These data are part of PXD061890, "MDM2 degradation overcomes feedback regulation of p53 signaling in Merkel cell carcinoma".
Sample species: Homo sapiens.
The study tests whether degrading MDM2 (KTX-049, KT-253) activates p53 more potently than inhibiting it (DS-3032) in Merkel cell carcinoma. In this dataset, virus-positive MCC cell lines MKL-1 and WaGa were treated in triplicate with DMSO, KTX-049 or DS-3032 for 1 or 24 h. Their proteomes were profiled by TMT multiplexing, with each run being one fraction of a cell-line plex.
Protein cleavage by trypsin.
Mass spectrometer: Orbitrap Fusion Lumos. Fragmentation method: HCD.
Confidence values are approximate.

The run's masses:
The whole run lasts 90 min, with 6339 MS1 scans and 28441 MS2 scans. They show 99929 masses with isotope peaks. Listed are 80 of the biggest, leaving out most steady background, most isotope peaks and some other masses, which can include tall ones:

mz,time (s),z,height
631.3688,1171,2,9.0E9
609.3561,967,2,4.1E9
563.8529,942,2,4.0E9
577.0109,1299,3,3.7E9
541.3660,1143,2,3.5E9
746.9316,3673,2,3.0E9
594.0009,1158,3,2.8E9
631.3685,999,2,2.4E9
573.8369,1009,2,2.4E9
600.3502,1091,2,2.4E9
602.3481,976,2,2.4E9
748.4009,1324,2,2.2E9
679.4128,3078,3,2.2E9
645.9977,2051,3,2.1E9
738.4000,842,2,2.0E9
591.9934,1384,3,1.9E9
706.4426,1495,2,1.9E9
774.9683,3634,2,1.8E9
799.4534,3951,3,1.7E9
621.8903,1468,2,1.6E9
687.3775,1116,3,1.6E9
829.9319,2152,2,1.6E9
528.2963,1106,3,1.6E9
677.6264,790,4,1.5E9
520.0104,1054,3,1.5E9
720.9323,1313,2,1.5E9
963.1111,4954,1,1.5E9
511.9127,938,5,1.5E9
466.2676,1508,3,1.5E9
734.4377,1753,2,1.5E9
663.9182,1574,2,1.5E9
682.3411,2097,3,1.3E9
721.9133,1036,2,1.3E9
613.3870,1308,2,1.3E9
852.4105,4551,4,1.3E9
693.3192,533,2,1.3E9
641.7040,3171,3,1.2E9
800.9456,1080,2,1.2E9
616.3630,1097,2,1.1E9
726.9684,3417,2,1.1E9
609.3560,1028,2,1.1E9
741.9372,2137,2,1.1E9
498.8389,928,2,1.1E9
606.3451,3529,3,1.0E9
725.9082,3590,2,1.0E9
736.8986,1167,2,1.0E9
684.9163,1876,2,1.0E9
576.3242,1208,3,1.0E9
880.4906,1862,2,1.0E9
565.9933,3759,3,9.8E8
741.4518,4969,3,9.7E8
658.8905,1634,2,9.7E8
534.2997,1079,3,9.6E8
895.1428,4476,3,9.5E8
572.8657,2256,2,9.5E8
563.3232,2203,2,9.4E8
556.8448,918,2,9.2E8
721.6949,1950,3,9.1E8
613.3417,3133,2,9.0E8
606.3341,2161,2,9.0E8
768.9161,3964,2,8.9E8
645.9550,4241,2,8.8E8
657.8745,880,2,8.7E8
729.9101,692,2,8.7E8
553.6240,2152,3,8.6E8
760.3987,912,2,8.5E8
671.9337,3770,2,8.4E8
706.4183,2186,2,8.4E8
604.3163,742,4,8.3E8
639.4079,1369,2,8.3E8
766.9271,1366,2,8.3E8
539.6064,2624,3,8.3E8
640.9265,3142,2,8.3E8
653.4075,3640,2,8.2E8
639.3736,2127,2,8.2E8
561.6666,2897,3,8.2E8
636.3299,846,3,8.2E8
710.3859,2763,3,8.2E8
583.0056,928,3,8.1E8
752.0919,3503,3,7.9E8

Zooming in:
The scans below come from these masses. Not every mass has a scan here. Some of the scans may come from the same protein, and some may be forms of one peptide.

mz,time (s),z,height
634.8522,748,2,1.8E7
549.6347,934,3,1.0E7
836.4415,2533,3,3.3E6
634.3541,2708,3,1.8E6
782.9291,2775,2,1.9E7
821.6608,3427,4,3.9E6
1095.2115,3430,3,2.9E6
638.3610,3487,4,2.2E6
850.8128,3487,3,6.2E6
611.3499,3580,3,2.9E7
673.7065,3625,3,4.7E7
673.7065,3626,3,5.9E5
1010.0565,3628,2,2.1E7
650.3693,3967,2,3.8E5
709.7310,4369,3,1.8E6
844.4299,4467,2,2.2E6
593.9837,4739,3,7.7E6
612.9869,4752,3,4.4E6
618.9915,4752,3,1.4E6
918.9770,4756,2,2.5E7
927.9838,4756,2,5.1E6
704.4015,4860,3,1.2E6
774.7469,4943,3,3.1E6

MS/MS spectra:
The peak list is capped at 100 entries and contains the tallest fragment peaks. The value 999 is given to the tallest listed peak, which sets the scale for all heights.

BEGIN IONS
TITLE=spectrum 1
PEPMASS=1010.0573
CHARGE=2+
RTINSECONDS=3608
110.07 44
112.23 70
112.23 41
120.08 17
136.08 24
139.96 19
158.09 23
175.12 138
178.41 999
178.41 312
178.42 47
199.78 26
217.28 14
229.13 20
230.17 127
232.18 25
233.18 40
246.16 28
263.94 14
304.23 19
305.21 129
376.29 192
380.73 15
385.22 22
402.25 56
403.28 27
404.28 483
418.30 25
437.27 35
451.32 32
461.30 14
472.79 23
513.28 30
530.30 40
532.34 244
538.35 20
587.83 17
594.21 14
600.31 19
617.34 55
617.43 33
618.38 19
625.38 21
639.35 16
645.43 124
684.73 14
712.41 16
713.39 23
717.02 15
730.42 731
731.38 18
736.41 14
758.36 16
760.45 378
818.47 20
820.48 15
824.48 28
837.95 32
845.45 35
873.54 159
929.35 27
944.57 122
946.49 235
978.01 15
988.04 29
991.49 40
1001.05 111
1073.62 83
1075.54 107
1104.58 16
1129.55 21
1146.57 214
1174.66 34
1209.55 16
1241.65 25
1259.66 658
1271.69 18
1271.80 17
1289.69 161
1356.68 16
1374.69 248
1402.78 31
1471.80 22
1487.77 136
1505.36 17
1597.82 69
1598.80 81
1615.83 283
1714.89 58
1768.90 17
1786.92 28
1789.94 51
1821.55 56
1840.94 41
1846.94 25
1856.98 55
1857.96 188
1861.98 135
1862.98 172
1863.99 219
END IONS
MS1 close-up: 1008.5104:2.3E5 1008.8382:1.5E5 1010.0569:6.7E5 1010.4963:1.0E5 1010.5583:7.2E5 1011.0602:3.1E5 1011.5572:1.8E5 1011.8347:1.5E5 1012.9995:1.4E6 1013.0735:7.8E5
Rank 1: [+304.2071]-VQLDLAETDLSQGVAR [almost certain, 99%]
Ions assigned: y7 at 730.42, y12 at 1259.66, b1 at 404.28, b4 at 760.45, y15 at 1615.83, y13 at 1374.69, b2 at 532.34, y9 at 946.49, y11 at 1146.57, a1 at 376.29, b9 at 1289.69, b5 at 873.54, y1 at 175.12, y14 at 1487.77, tag ion at 305.21, b3 at 645.43, b6 at 944.57, precursor-H2O(2+) at 1001.05, y10 at 1075.54, b7 at 1073.62, y15-NH3 at 1598.80, y15-H2O at 1597.82, y4 at 402.25, y6 at 617.34, y5 at 530.30, y8 at 845.45, b8 at 1174.66, a3 at 617.43, b10 at 1402.78, y5-NH3 at 513.28, y2 at 246.16, y12-H2O at 1241.65, y7-NH3 at 713.39, y1-NH3 at 158.09, y4-NH3 at 385.22, b11-H2O at 1471.80, y11-NH3 at 1129.55, y2-NH3 at 229.13, y6-NH3 at 600.31, b9-H2O at 1271.69, y13-H2O at 1356.68, y7-H2O at 712.41

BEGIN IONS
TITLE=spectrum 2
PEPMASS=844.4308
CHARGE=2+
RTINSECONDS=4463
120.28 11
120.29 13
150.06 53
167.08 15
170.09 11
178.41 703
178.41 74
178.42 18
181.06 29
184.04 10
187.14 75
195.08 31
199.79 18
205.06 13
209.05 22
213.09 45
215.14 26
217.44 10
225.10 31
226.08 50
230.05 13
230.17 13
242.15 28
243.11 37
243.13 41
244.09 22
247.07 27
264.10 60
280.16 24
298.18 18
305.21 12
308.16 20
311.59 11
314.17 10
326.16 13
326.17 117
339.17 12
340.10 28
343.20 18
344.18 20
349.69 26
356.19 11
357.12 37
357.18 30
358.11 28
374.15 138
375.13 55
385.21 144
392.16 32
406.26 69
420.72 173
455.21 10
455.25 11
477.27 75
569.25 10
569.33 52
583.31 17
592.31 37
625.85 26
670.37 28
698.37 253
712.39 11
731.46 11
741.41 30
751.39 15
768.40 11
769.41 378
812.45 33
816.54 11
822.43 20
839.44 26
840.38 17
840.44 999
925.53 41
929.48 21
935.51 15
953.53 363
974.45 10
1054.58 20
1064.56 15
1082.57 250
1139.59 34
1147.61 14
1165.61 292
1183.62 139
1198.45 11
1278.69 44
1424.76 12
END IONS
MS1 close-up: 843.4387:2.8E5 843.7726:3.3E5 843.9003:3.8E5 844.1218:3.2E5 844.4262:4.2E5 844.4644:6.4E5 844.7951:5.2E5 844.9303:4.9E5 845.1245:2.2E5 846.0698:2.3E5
Rank 1: [+304.2071]-TYEAALETIQNM [almost certain, 99%]
Ions assigned: b5 at 840.44, b4 at 769.41, b6 at 953.53, b8-H2O at 1165.61, b3 at 698.37, b7 at 1082.57, int EAAL at 385.21, b8 at 1183.62, y3-H2O at 374.15, int LET-H2O at 326.17, int TI-CO at 187.14, b1 at 406.26, y2 at 264.10, y3-NH3 at 375.13, y1 at 150.06, b2 at 569.33, b9-H2O at 1278.69, a6 at 925.53, int LE at 243.13, int QN at 243.11, a5 at 812.45, y3 at 392.16, a4 at 741.41, a3 at 670.37, int IQ at 242.15, y2-NH3 at 247.07, int TI at 215.14, int LET at 344.18, a7 at 1054.58, b5-H2O at 822.43, int TIQ at 343.20, b7-H2O at 1064.56, b6-H2O at 935.51, b4-H2O at 751.39, tag ion at 305.21, b10 at 1424.76, int IQN at 356.19, int ALE at 314.17

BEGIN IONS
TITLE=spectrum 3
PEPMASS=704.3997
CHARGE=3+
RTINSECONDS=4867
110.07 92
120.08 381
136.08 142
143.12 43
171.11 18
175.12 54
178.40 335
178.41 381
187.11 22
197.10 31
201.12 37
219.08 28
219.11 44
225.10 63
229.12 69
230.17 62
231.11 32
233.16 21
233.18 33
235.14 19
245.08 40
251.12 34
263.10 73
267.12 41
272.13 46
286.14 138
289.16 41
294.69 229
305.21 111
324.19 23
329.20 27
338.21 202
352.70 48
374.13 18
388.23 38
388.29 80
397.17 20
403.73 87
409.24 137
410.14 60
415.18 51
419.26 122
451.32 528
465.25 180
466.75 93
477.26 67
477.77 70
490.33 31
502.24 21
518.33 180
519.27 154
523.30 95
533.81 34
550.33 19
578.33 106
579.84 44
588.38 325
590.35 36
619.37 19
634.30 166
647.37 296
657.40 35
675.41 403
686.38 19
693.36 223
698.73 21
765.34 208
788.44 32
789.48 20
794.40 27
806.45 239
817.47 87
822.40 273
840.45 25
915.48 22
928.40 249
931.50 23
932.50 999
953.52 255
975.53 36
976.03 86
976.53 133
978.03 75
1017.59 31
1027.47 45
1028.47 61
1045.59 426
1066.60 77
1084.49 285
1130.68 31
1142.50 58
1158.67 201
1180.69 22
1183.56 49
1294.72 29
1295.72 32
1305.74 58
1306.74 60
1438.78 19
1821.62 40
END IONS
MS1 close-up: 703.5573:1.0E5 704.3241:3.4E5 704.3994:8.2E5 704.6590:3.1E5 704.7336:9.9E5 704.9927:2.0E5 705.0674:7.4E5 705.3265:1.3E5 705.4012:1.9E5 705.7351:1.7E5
Rank 1: [+304.2071]-NVEGLDLLFMSHK[+304.2071] [almost certain, 99%]
Ions assigned: b6 at 932.50, y1 at 451.32, b7 at 1045.59, y3 at 675.41, immonium F at 120.08, y2 at 588.38, b3 at 647.37, y5 at 953.52, y4 at 806.45, y2(2+) at 294.69, y3(2+) at 338.21, b8 at 1158.67, b2 at 518.33, int VEG at 286.14, b1 at 419.26, tag ion at 305.21, immonium H at 110.07, b5 at 817.47, y4(2+) at 403.73, y6 at 1066.60, y5(2+) 13C at 477.77, int VE at 229.12, y5(2+) at 477.26, int SH at 225.10, b9 13C at 1306.74, b9 at 1305.74, int EGLD at 415.18, int GL-CO at 143.12, int VE-CO at 201.12, y7(2+) at 590.35, y3-H2O at 657.40, y6(2+) at 533.81, y4-H2O at 788.44, y8 13C at 1295.72, a2 at 490.33, a8 at 1130.68, int SH-CO at 197.10, a7 at 1017.59, y8 at 1294.72, int MS at 219.08, y3-H2O(2+) at 329.20, b6-NH3 at 915.48, precursor-NH3(3+) at 698.73, a5 at 789.48, a3 at 619.37, b4-H2O at 686.38, int GL at 171.11

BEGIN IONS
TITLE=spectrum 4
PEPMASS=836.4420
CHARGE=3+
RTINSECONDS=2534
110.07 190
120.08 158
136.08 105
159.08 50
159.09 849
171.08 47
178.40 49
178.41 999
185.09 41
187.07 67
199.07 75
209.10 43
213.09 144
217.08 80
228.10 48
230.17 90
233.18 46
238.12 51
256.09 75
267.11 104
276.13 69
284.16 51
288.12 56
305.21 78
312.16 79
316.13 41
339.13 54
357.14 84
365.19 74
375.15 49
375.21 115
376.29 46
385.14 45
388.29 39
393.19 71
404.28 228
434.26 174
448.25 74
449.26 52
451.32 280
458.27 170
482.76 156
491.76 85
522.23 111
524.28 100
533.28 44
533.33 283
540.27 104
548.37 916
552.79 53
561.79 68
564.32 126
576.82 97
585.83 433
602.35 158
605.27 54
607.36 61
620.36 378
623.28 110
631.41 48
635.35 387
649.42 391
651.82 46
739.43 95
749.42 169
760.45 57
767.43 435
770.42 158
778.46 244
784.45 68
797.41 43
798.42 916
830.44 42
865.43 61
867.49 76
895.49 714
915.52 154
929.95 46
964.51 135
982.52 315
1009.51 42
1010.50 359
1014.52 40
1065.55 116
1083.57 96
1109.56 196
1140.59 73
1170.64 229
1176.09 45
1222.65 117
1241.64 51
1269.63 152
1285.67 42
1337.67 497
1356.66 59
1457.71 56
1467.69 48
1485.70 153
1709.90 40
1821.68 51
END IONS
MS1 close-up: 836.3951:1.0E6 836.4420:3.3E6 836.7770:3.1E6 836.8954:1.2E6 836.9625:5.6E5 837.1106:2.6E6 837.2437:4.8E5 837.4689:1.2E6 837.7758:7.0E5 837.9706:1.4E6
Rank 1: [+304.2071]-VC[+57.0215]AYPDVIDPSAHETPK[+304.2071] [almost certain, 99%]
Ions assigned: y2 at 548.37, b4 at 798.42, b9 at 1337.67, y8(2+) at 585.83, y3 at 649.42, b3 at 635.35, b6 at 1010.50, y1 at 451.32, y4 at 778.46, y8 at 1170.64, b1 at 404.28, b7 at 1109.56, immonium H at 110.07, y5(2+) at 458.27, y11(2+) at 749.42, a4 at 770.42, y5 at 915.52, int PD at 213.09, b2 at 564.32, b8 at 1222.65, int PSAHE at 522.23, int PSAHET at 623.28, immonium Y at 136.08, int PDVID at 540.27, int HE at 267.11, y8-H2O(2+) at 576.82, int PDV at 312.16, tag ion at 305.21, int PSAH at 393.19, a3 at 607.36, b13(2+) at 865.43, y4-H2O at 760.45, y5-H2O(2+) at 449.26, int SA at 159.08, y3-H2O at 631.41, a1 at 376.29, b14(2+) at 929.95, int AH at 209.10, precursor-H2O(3+) at 830.44, y9 at 1285.67, int PS at 185.09, y13 at 1709.90

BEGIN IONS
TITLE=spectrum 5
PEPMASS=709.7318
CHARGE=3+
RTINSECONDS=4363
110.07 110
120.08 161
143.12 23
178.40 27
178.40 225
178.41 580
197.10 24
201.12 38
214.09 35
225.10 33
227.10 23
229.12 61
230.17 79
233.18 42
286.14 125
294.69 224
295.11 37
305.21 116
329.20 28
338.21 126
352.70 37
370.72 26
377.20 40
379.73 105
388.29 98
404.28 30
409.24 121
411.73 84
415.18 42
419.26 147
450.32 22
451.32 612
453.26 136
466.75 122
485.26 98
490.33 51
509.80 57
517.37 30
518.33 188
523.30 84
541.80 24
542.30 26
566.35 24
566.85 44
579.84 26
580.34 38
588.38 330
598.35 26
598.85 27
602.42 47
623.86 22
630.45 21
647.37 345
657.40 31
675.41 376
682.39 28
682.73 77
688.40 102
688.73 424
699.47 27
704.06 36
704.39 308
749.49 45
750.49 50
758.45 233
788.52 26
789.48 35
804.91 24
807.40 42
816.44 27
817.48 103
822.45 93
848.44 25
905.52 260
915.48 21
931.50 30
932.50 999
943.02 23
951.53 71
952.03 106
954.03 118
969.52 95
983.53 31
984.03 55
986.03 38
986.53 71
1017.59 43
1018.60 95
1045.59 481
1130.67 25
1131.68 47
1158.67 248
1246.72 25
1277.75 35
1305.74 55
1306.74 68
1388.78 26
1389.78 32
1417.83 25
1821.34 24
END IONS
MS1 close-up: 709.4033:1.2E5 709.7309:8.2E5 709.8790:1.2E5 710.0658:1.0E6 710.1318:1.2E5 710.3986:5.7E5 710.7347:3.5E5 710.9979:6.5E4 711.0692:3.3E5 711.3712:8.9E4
Relative to scan 3, the neutral mass is about 16.00 Da heavier. Recurring here: that scan's b7, b8, b9, y1, y2, y2(2+), y3 and y3(2+). Moved by the same mass, divided by the ion's charge: scan 3's y4 to 822.45, y4(2+) to 411.73, y5 to 969.52, y5(2+) to 485.26, y6(2+) to 541.80.
Rank 1: [+304.2071]-NVEGLDLLFM[+15.9949]SHK[+304.2071] [almost certain, 99%]
Ions assigned: b6 at 932.50, y1 at 451.32, b7 at 1045.59, y3 at 675.41, b3 at 647.37, y2 at 588.38, b4 at 704.39, y5-CH4SO at 905.52, b8 at 1158.67, y4-CH4SO at 758.45, y2(2+) at 294.69, b2 at 518.33, immonium F at 120.08, b1 at 419.26, y5-CH4SO(2+) at 453.26, y3(2+) at 338.21, int VEG at 286.14, tag ion at 305.21, immonium H at 110.07, y4-CH4SO(2+) at 379.73, b5 at 817.48, precursor-CH4SO(3+) at 688.40, y5(2+) at 485.26, y5 at 969.52, y6-CH4SO at 1018.60, y4 at 822.45, y4(2+) at 411.73, b9 13C at 1306.74, int VE at 229.12, y6-CH4SO(2+) at 509.80, b9 at 1305.74, a2 at 490.33, y7-CH4SO at 1131.68, a7 at 1017.59, int EGLD at 415.18, int VE-CO at 201.12, int FM[+15.9949] at 295.11, precursor-NH3(3+) at 704.06, a5 at 789.48, a9 at 1277.75, int SH at 225.10, b10-CH4SO 13C at 1389.78, y3-H2O at 657.40, y3-H2O(2+) at 329.20, y7(2+) 13C at 598.85, y6(2+) 13C at 542.30, b10-CH4SO at 1388.78, y7(2+) at 598.35, a8 at 1130.67, y8-CH4SO at 1246.72, y7-CH4SO(2+) at 566.35, y6(2+) at 541.80, int SH-CO at 197.10, b6-NH3 at 915.48

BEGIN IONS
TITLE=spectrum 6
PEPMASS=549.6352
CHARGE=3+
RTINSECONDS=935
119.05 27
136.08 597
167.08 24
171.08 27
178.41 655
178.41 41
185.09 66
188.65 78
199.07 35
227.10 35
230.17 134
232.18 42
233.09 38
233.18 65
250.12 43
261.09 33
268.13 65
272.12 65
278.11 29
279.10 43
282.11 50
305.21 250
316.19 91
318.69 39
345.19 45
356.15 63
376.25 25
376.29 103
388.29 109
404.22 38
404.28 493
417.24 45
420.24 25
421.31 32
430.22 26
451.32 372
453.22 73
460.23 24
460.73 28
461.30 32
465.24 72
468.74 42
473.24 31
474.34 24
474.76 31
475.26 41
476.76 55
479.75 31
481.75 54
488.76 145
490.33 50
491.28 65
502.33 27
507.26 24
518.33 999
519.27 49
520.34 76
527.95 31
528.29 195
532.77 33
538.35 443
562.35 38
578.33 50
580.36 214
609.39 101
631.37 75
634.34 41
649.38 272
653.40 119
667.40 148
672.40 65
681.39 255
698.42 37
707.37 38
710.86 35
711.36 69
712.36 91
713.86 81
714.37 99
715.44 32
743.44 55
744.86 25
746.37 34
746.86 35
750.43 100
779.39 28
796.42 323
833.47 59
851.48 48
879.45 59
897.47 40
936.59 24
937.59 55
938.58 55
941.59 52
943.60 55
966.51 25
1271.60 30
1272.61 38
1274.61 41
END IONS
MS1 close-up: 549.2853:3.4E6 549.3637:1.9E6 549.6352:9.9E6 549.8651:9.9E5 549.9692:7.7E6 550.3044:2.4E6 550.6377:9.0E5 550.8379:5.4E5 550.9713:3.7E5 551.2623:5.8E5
Rank 1: [+304.2071]-VNYDTT[-18.0106]ESK[+304.2071] [more likely than not, 65%]; or [+304.2071]-VNYDTTE[-18.0106]SK[+304.2071] [less likely, 20%]
Too few site-determining ions to place the modification firmly.
Ions assigned, assuming the first: b2 at 518.33, immonium Y at 136.08, b1 at 404.28, y2 at 538.35, y1 at 451.32, b4 at 796.42, y3-H2O at 649.38, b3 at 681.39, tag ion at 305.21, y3 at 667.40, a3 at 653.40, a1 at 376.29, y4 at 750.43, y2-H2O at 520.34, int TT[-18.0106] at 185.09, b5-H2O at 879.45, y5-H2O at 833.47, a2 at 490.33, y5 at 851.48, y5-H2O(2+) at 417.24, int NY-CO at 250.12, int YD at 279.10, b5 at 897.47, int NY at 278.11, b4-NH3 at 779.39, y6 at 966.51, int TT[-18.0106]-H2O at 167.08

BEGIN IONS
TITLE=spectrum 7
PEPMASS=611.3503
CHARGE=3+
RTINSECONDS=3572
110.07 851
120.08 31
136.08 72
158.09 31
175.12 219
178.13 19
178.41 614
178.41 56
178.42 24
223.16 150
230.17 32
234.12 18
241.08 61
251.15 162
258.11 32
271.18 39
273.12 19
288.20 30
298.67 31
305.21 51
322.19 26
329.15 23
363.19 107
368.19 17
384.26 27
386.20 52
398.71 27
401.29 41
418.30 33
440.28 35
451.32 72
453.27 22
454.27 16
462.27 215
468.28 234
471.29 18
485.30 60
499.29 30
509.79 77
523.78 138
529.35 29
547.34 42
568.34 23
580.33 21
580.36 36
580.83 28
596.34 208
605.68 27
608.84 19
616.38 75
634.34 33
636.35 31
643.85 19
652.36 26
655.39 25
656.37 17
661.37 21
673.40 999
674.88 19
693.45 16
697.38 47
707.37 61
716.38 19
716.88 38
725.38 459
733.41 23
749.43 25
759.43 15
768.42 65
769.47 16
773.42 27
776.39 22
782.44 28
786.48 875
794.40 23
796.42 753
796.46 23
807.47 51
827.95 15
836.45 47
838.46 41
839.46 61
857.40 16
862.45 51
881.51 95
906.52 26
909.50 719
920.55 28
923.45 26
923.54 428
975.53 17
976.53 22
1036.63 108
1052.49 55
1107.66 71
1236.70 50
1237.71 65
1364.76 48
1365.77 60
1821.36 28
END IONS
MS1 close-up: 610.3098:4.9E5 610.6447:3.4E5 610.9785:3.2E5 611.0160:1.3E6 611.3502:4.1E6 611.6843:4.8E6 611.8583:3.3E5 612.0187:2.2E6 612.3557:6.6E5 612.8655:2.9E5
Rank 1: [+304.2071]-YQEALHLGSQLLR [almost certain, 99%]
Ions assigned: y6 at 673.40, y7 at 786.48, immonium H at 110.07, b4 at 796.42, b5 at 909.50, b3 at 725.38, y8 at 923.54, b1 at 468.28, y1 at 175.12, y8(2+) at 462.27, b2 at 596.34, int LH at 251.15, int LH-CO at 223.16, b6(2+) at 523.78, y9 at 1036.63, a5 at 881.51, y5 at 616.38, immonium Y at 136.08, y10 at 1107.66, y11 13C at 1237.71, a4 at 768.42, b3-H2O at 707.37, y12 13C at 1365.77, int LGSQ at 386.20, tag ion at 305.21, y11 at 1236.70, y12 at 1364.76, a3 at 697.38, y3 at 401.29, y2-NH3 at 271.18, a1 at 440.28, int QE at 258.11, y1-NH3 at 158.09, y2 at 288.20, y4 at 529.35, b7(2+) 13C at 580.83, precursor-NH3(3+) at 605.68, y3-NH3 at 384.26, y8-NH3 at 906.52, int ALH at 322.19, b9(2+) at 652.36, y6-H2O at 655.39, a2 at 568.34, int QEA at 329.15, y8-H2O(2+) at 453.27, b7(2+) at 580.33, int GSQ at 273.12, b10(2+) at 716.38, b8(2+) at 608.84, y6-NH3 at 656.37
Probable second peptide in the scan: [+304.2071]-AEEVELYLEK[+304.2071], 3+, precursor 611.02. Ions: y1 at 451.32, y2 at 580.36, b3 at 634.34, y3 at 693.45, b4 at 733.41, b5 at 862.45, b6 at 975.53

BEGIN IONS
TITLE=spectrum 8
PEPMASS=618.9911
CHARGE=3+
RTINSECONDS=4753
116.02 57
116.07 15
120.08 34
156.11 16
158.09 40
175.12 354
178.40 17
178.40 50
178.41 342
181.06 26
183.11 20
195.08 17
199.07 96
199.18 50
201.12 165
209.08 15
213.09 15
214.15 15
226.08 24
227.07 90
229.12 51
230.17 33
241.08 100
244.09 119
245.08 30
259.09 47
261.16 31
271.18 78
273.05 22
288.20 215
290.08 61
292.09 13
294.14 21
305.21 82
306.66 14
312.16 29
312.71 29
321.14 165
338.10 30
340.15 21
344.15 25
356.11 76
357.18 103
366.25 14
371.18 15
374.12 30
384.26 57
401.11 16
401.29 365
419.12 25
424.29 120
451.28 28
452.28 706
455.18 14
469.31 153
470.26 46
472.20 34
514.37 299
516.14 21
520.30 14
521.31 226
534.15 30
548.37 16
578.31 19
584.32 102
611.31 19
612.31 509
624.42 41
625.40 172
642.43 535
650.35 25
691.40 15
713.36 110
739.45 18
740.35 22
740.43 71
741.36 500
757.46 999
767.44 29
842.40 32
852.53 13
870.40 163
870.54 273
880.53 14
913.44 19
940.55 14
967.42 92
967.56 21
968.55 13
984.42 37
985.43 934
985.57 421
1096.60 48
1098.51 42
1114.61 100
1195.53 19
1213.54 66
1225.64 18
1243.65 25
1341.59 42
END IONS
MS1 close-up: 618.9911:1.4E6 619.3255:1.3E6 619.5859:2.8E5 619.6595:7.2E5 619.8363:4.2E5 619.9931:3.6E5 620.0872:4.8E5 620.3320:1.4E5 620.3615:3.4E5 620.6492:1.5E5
Rank 1: [+304.2071]-FC[+57.0215]EEDIDQILLR [almost certain, 99%]
Ions assigned: y6 at 757.46, b5 at 985.43, b1 at 452.28, y5 at 642.43, b2 at 612.31, b3 at 741.36, y8 at 985.57, y3 at 401.29, y1 at 175.12, y4 at 514.37, y7 at 870.54, y2 at 288.20, y5-NH3 at 625.40, int DI-CO at 201.12, b4 at 870.40, a1 at 424.29, int DQ at 244.09, a3 at 713.36, int IDQ at 357.18, a2 at 584.32, int EE-H2O at 241.08, y9 at 1114.61, b5-H2O at 967.42, int ED-H2O at 227.07, tag ion at 305.21, y2-NH3 at 271.18, int EED-H2O at 356.11, y6-NH3 at 740.43, b7 at 1213.54, int C[+57.0215]E at 290.08, y3-NH3 at 384.26, int DI at 229.12, y9-H2O at 1096.60, int EE at 259.09, int IDQI at 470.26, b6 at 1098.51, b8 at 1341.59, y1-NH3 at 158.09, immonium F at 120.08, int DIDQ at 472.20, a4 at 842.40, int ED at 245.08, int C[+57.0215]EED at 534.15, int EED at 374.12, int C[+57.0215]EE at 419.12, y10 at 1243.65, int DID at 344.15, y8-H2O at 967.56, b7-H2O at 1195.53, y10-H2O at 1225.64, y6-H2O at 739.45, int C[+57.0215]EE-H2O at 401.11, y8-NH3 at 968.55, y7-H2O at 852.53

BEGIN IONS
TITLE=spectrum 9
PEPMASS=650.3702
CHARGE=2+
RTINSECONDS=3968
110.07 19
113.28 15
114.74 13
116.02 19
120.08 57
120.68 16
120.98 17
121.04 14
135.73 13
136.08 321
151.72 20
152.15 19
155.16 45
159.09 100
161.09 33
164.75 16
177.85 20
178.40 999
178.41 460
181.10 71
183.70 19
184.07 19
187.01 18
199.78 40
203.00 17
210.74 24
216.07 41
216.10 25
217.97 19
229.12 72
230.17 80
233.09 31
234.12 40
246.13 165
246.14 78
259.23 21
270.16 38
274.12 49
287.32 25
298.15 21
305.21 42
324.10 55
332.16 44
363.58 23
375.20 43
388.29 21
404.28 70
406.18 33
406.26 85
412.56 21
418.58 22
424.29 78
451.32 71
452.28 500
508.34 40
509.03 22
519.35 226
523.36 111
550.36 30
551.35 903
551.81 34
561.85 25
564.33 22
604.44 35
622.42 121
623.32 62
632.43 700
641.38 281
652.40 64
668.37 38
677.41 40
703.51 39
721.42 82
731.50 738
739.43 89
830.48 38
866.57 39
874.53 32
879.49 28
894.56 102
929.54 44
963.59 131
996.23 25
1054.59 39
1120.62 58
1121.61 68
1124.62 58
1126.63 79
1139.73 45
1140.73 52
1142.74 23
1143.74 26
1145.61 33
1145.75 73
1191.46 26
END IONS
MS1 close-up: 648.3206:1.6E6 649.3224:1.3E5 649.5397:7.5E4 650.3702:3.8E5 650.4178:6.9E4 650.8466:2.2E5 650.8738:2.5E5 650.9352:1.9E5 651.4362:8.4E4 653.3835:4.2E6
Rank 1: [+304.2071]-TILVYC[+57.0215]LN [almost certain, 98%]
Ions assigned: b4 at 731.50, b3 at 632.43, immonium Y at 136.08, b2 at 519.35, b5 at 894.56, b1 at 406.26, y2 at 246.14, y2-NH3 at 229.12, tag ion at 305.21, a4 at 703.51, b6 at 1054.59, a5 at 866.57, a3 at 604.44, y3 at 406.18

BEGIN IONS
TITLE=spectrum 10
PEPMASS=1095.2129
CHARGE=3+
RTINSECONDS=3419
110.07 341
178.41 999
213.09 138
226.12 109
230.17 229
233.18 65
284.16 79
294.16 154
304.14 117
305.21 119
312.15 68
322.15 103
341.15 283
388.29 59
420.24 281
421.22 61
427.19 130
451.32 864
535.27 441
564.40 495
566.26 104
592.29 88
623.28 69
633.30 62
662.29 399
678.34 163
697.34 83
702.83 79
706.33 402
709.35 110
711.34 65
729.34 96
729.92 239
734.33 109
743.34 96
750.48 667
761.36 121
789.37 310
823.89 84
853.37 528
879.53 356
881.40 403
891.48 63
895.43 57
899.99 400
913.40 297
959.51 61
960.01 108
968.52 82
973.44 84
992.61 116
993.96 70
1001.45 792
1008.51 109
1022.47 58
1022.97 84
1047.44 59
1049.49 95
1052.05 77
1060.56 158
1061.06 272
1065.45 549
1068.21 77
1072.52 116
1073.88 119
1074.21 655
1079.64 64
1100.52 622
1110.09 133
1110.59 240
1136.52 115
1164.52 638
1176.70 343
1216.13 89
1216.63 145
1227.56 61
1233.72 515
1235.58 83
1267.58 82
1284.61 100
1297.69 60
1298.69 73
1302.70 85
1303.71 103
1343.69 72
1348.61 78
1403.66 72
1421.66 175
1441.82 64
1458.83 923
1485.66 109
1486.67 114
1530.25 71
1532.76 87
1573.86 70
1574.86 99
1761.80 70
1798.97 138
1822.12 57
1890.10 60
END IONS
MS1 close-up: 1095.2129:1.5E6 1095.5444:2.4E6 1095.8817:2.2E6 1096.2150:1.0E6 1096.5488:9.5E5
Rank 1: [+304.2071]-DDGNM[+15.9949]PDVPSHPQDPQGPSLEWLK[+304.2071] [almost certain, 99%]
Ions assigned: y10 at 1458.83, y1 at 451.32, b7-CH4SO at 1001.45, y3 at 750.48, b8 at 1164.52, b8-CH4SO at 1100.52, b7 at 1065.45, b5 at 853.37, y8 at 1233.72, y2 at 564.40, b2 at 535.27, b4 at 706.33, y13(2+) at 899.99, int PSHPQD at 662.29, y4 at 879.53, y7 at 1176.70, immonium H at 110.07, b5-CH4SO at 789.37, b14(2+) at 913.40, int PQD at 341.15, b1 at 420.24, y16(2+) 13C at 1061.06, y17(2+) 13C at 1110.59, y10(2+) at 729.92, b11-CH4SO at 1421.66, a4 at 678.34, y16(2+) at 1060.56, y19(2+) 13C at 1216.63, int PD at 213.09, y13 at 1798.97, y17(2+) at 1110.09, tag ion at 305.21, precursor-CH4SO(3+) at 1073.88, int PSH-H2O at 304.14, y5 at 992.61, a8 at 1136.52, b11 13C at 1486.67, b11-H2O(2+) at 734.33, b11 at 1485.66, int PQ at 226.12, y14-NH3(2+) at 960.01, int PQDPQ at 566.26, int PSH at 322.15, b10-CH4SO at 1284.61, y11 13C at 1574.86, b11(2+) at 743.34, y19(2+) at 1216.13, b3 at 592.29, y14(2+) at 968.52, b21(2+) at 1267.58, int VPS at 284.16, b10 at 1348.61, y16-NH3(2+) at 1052.05, y11 at 1573.86, b14-CH4SO at 1761.80, int PQDPQG at 623.28, int PDV at 312.15, y6 at 1079.64, y13-NH3(2+) at 891.48, int PDVPSH at 633.30, y14-H2O(2+) at 959.51, int VPSH at 421.22, b7-H2O at 1047.44

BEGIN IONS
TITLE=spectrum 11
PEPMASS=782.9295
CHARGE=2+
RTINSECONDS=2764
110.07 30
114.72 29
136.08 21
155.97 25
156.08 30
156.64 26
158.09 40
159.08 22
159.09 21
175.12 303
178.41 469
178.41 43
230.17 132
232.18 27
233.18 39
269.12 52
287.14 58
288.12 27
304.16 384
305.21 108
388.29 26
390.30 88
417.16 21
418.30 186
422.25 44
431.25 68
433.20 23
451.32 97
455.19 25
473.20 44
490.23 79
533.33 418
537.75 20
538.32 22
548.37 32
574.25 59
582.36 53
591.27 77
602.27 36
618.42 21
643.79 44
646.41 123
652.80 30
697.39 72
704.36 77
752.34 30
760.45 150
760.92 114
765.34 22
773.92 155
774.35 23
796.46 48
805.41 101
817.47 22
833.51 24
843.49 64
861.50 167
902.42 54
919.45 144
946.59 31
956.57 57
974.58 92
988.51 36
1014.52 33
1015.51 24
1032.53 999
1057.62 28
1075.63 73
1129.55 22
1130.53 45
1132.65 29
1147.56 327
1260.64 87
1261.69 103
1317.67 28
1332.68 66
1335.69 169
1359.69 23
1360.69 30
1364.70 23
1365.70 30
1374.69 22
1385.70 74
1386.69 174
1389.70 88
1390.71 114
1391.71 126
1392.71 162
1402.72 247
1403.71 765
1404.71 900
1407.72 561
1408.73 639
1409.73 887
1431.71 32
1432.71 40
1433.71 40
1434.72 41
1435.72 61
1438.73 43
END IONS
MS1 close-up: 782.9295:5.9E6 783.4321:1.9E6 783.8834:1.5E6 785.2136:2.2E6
Rank 1: [+304.2071]-LDINTLTGEER [almost certain, 99%]
Ions assigned: y9 at 1032.53, b2 at 533.33, y2 at 304.16, y10 at 1147.56, y1 at 175.12, b1 at 418.30, b5 at 861.50, precursor-H2O(2+) at 773.92, b4 at 760.45, y8 at 919.45, b3 at 646.41, tag ion at 305.21, b9 at 1261.69, y7 at 805.41, b6 at 974.58, a1 at 390.30, y4 at 490.23, y6 at 704.36, y5 at 591.27, b7 at 1075.63, b5-H2O at 843.49, y5-NH3 at 574.25, y2-NH3 at 287.14, b6-H2O at 956.57, y8-NH3 at 902.42, y10-NH3 at 1130.53, y4-NH3 at 473.20, y1-NH3 at 158.09, y9-H2O at 1014.52, a6 at 946.59, b8 at 1132.65, b7-H2O at 1057.62, int TGE at 288.12, y9-NH3 at 1015.51, a5 at 833.51, y3 at 433.20, y10-H2O at 1129.55, a3 at 618.42, int TGEE at 417.16

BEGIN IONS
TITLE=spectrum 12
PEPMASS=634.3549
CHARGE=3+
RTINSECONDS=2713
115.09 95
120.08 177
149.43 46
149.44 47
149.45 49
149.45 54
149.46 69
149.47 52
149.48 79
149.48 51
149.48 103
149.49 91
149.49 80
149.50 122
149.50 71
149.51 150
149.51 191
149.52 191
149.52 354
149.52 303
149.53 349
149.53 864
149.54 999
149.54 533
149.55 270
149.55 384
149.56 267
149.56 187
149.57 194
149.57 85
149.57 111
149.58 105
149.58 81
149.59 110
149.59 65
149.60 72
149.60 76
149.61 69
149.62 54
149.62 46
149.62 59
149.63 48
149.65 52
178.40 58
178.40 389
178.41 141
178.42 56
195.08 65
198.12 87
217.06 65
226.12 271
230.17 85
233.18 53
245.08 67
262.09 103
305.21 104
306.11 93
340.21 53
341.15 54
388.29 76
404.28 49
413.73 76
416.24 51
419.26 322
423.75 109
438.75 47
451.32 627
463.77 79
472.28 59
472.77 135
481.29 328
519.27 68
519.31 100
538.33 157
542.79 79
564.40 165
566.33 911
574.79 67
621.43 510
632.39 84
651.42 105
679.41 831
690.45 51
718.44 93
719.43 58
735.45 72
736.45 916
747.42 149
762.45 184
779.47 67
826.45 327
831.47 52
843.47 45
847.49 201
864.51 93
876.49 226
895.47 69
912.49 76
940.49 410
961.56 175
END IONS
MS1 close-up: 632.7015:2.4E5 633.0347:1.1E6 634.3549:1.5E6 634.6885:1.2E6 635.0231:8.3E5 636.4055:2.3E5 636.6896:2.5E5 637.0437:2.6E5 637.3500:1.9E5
Rank 1: unknown

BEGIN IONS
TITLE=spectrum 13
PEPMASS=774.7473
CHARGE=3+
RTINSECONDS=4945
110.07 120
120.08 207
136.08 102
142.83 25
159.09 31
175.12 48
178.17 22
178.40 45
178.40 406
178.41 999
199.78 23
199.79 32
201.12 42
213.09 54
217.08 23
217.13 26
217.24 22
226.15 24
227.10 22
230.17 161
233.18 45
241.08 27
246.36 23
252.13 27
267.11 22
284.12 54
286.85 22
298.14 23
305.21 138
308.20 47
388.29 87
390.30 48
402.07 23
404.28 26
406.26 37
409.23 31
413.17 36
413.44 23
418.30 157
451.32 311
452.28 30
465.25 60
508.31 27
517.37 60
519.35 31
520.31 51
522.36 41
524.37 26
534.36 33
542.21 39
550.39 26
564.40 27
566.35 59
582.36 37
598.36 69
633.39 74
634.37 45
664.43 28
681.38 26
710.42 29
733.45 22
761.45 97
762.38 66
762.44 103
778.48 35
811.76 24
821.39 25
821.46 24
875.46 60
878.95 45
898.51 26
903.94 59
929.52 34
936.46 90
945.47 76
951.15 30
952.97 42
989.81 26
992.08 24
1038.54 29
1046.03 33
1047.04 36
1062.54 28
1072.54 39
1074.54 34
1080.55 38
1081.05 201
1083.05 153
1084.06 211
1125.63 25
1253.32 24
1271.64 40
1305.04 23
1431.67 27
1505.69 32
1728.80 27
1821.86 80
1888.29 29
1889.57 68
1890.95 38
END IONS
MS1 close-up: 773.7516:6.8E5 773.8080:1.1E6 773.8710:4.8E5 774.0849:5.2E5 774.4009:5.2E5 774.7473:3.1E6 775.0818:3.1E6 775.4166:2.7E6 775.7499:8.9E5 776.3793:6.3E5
Rank 1: [+304.2071]-IVFNLC[+57.0215]PLQTEDDK[+304.2071] with a sodium ion in place of a proton (+21.982 Da); the site is not settled [highly likely, 90%]
Ions assigned: y1 at 451.32, immonium F at 120.08, b1 at 418.30, tag ion at 305.21, b4-NH3 at 761.45, b2 at 517.37, y2 at 566.35, a1 at 390.30, y13(2+) at 952.97, y8 at 1271.64, b4 at 778.48, b3 at 664.43, y9 at 1431.67, y3 at 681.38, y11-NH3(2+) at 821.39

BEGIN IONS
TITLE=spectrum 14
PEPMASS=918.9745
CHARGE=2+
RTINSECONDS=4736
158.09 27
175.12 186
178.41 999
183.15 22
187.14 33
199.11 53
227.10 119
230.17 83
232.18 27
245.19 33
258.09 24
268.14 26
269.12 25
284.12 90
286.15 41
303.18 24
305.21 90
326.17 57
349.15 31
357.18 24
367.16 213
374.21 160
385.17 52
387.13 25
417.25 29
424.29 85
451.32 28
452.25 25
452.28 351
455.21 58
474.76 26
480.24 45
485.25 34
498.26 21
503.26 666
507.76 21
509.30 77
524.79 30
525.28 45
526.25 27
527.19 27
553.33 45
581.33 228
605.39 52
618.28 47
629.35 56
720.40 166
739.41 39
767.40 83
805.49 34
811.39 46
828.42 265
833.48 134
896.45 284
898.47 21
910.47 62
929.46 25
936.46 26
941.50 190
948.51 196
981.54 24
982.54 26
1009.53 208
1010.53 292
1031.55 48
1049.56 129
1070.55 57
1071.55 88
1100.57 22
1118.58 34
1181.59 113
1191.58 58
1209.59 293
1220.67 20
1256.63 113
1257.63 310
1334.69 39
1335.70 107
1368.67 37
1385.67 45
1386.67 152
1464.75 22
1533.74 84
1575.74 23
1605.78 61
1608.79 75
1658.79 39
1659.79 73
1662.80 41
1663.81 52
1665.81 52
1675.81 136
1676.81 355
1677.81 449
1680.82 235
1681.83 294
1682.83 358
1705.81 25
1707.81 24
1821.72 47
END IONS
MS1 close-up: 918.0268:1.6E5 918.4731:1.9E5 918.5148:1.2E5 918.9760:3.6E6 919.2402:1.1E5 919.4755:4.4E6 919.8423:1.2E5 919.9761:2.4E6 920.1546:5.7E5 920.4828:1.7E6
Rank 1: [+304.2071]-FEWELPLDEAQR [almost certain, 99%]
Ions assigned: y4 at 503.26, b1 at 452.28, b4 at 896.45, y7 at 828.42, b2 at 581.33, b5 at 1009.53, y8 at 941.50, y1 at 175.12, y3 at 374.21, y10 at 1256.63, tag ion at 305.21, a1 at 424.29, b3 at 767.40, precursor-NH3(2+) at 910.47, int PLDE at 455.21, int PLD at 326.17, y9 at 1070.55, y5 at 618.28, y7-NH3 at 811.39, a2 at 553.33, y11 at 1385.67, y2-NH3 at 286.15, a3 at 739.41, b8 at 1334.69, y4-H2O at 485.25, y1-NH3 at 158.09, int PLDEA at 526.25, a5 13C at 982.54, y2 at 303.18, a5 at 981.54

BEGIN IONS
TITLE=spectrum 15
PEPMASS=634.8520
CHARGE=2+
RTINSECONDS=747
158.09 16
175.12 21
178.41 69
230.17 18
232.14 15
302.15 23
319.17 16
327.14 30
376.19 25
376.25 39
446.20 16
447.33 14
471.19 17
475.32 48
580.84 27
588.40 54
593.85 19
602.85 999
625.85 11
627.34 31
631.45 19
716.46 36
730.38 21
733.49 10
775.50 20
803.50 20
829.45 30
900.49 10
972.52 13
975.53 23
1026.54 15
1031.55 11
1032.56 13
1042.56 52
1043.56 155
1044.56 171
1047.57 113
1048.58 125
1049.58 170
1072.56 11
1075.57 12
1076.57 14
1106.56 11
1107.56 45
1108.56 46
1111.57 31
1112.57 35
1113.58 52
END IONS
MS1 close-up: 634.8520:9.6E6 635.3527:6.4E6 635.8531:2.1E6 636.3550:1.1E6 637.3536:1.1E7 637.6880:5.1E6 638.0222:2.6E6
Rank 1: [+304.2071]-AVLQSM[+15.9949]SGR [highly likely, 90%]
Ions assigned: precursor-CH4SO(2+) at 602.85, b3 at 588.40, b2 at 475.32, b1 at 376.25, b4 at 716.46, y8-CH4SO at 829.45, y3-NH3 at 302.15, y1 at 175.12, y7-CH4SO at 730.38, a5 at 775.50, b5 at 803.50, y3 at 319.17, y1-NH3 at 158.09, y2 at 232.14, b8-H2O at 1076.57, a2 at 447.33, precursor-H2O(2+) at 625.85

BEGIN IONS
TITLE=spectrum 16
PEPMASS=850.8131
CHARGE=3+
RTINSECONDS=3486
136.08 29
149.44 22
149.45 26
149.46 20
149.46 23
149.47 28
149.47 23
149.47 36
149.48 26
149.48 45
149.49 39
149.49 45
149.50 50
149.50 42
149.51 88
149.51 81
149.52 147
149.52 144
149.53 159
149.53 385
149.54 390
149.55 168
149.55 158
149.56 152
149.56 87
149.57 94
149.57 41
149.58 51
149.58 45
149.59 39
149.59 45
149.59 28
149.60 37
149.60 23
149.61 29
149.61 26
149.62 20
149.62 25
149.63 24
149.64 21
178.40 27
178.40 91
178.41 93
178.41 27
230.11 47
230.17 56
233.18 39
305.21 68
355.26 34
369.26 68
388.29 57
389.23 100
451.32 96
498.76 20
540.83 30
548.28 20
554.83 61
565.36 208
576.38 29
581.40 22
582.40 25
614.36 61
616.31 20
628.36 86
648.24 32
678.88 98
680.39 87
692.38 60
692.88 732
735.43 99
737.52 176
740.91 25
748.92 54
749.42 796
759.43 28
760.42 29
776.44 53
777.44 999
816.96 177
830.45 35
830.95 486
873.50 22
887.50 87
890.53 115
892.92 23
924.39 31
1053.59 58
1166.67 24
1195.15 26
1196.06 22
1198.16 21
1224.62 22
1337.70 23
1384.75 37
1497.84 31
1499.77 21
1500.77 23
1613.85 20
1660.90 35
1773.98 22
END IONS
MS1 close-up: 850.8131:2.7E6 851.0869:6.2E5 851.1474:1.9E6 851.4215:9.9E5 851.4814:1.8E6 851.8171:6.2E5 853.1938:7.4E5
Rank 1: [+304.2071]-K[+304.2071]PNC[+57.0215]FELYIPDNK[+304.2071] [almost certain, 99%]
Ions assigned: y4 at 777.44, b7(2+) at 749.42, b6(2+) at 692.88, b8(2+) at 830.95, y2 at 565.36, b1 at 737.52, y5 at 890.53, y4(2+) at 389.23, y1 at 451.32, b9(2+) at 887.50, y3 at 680.39, b5(2+) at 628.36, tag ion at 305.21, b1(2+) at 369.26, b4(2+) at 554.83, y6 at 1053.59, b6 at 1384.75, b8 at 1660.90, int PNC[+57.0215]FE at 648.24, b7 at 1497.84, immonium Y at 136.08, y4-NH3 at 760.42, y4-H2O at 759.43, b7-NH3(2+) at 740.91, y7 at 1166.67, y5-NH3 at 873.50, b9 at 1773.98

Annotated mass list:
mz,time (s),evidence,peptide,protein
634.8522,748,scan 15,[+304.2071]-AVLQSM[+15.9949]SGR,CHD7 (or a close relative)
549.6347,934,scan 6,[+304.2071]-VNYDTT[-18.0106]ESK[+304.2071] (site uncertain),SNRNP70
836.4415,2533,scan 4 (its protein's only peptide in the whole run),[+304.2071]-VC[+57.0215]AYPDVIDPSAHETPK[+304.2071],WDR47 (rests on one peptide)
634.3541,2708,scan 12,unassigned,-
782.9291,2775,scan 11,[+304.2071]-LDINTLTGEER,CHD7
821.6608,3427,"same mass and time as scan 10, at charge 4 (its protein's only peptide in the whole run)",[+304.2071]-DDGNM[+15.9949]PDVPSHPQDPQGPSLEWLK[+304.2071],NDUFA3 (rests on one peptide)
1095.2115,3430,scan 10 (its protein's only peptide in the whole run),[+304.2071]-DDGNM[+15.9949]PDVPSHPQDPQGPSLEWLK[+304.2071],NDUFA3 (rests on one peptide)
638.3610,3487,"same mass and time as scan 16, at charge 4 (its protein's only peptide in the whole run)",[+304.2071]-K[+304.2071]PNC[+57.0215]FELYIPDNK[+304.2071],CYTH1 (rests on one peptide)
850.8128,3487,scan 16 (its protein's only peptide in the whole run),[+304.2071]-K[+304.2071]PNC[+57.0215]FELYIPDNK[+304.2071],CYTH1 (rests on one peptide)
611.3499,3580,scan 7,[+304.2071]-YQEALHLGSQLLR,PSMD11
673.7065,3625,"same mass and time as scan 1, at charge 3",[+304.2071]-VQLDLAETDLSQGVAR,ESYT1
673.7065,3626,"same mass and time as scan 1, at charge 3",[+304.2071]-VQLDLAETDLSQGVAR,ESYT1
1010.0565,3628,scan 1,[+304.2071]-VQLDLAETDLSQGVAR,ESYT1
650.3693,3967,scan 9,[+304.2071]-TILVYC[+57.0215]LN,CHD7
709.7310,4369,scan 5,[+304.2071]-NVEGLDLLFM[+15.9949]SHK[+304.2071],CHD7
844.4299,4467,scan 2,[+304.2071]-TYEAALETIQNM,PSMD11
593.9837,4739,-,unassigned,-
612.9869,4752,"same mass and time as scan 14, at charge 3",[+304.2071]-FEWELPLDEAQR,ESYT1
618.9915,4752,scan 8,[+304.2071]-FC[+57.0215]EEDIDQILLR,CHD7 (or a close relative)
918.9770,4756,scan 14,[+304.2071]-FEWELPLDEAQR,ESYT1
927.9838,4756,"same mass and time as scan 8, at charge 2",[+304.2071]-FC[+57.0215]EEDIDQILLR,CHD7 (or a close relative)
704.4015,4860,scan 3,[+304.2071]-NVEGLDLLFMSHK[+304.2071],CHD7
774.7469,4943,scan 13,[+304.2071]-IVFNLC[+57.0215]PLQTEDDK[+304.2071] + a sodium ion in place of a proton (+21.982 Da) (site open),GEMIN5

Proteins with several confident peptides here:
- Scans 1 and 14: 2 peptides of Extended synaptotagmin-1 (ESYT1, Q9BSJ8). These scans cover residues 1041-1052 and 1076-1091 of its 1104 residues.
- Scans 2 and 7: 2 peptides of 26S proteasome non-ATPase regulatory subunit 11 (PSMD11, O00231). These scans cover residues 143-155 and 396-407 of its 422 residues.
- Scans 3, 5, 8, 9, 11 and 15: 5 peptides of Chromodomain-helicase-DNA-binding protein 7 (CHD7, Q9P2D1). These scans cover residues 1437-1445, 1482-1493, 1645-1652, 2518-2530 and 2636-2646 of its 2997 residues. 2 of the peptides could also come from a close relative.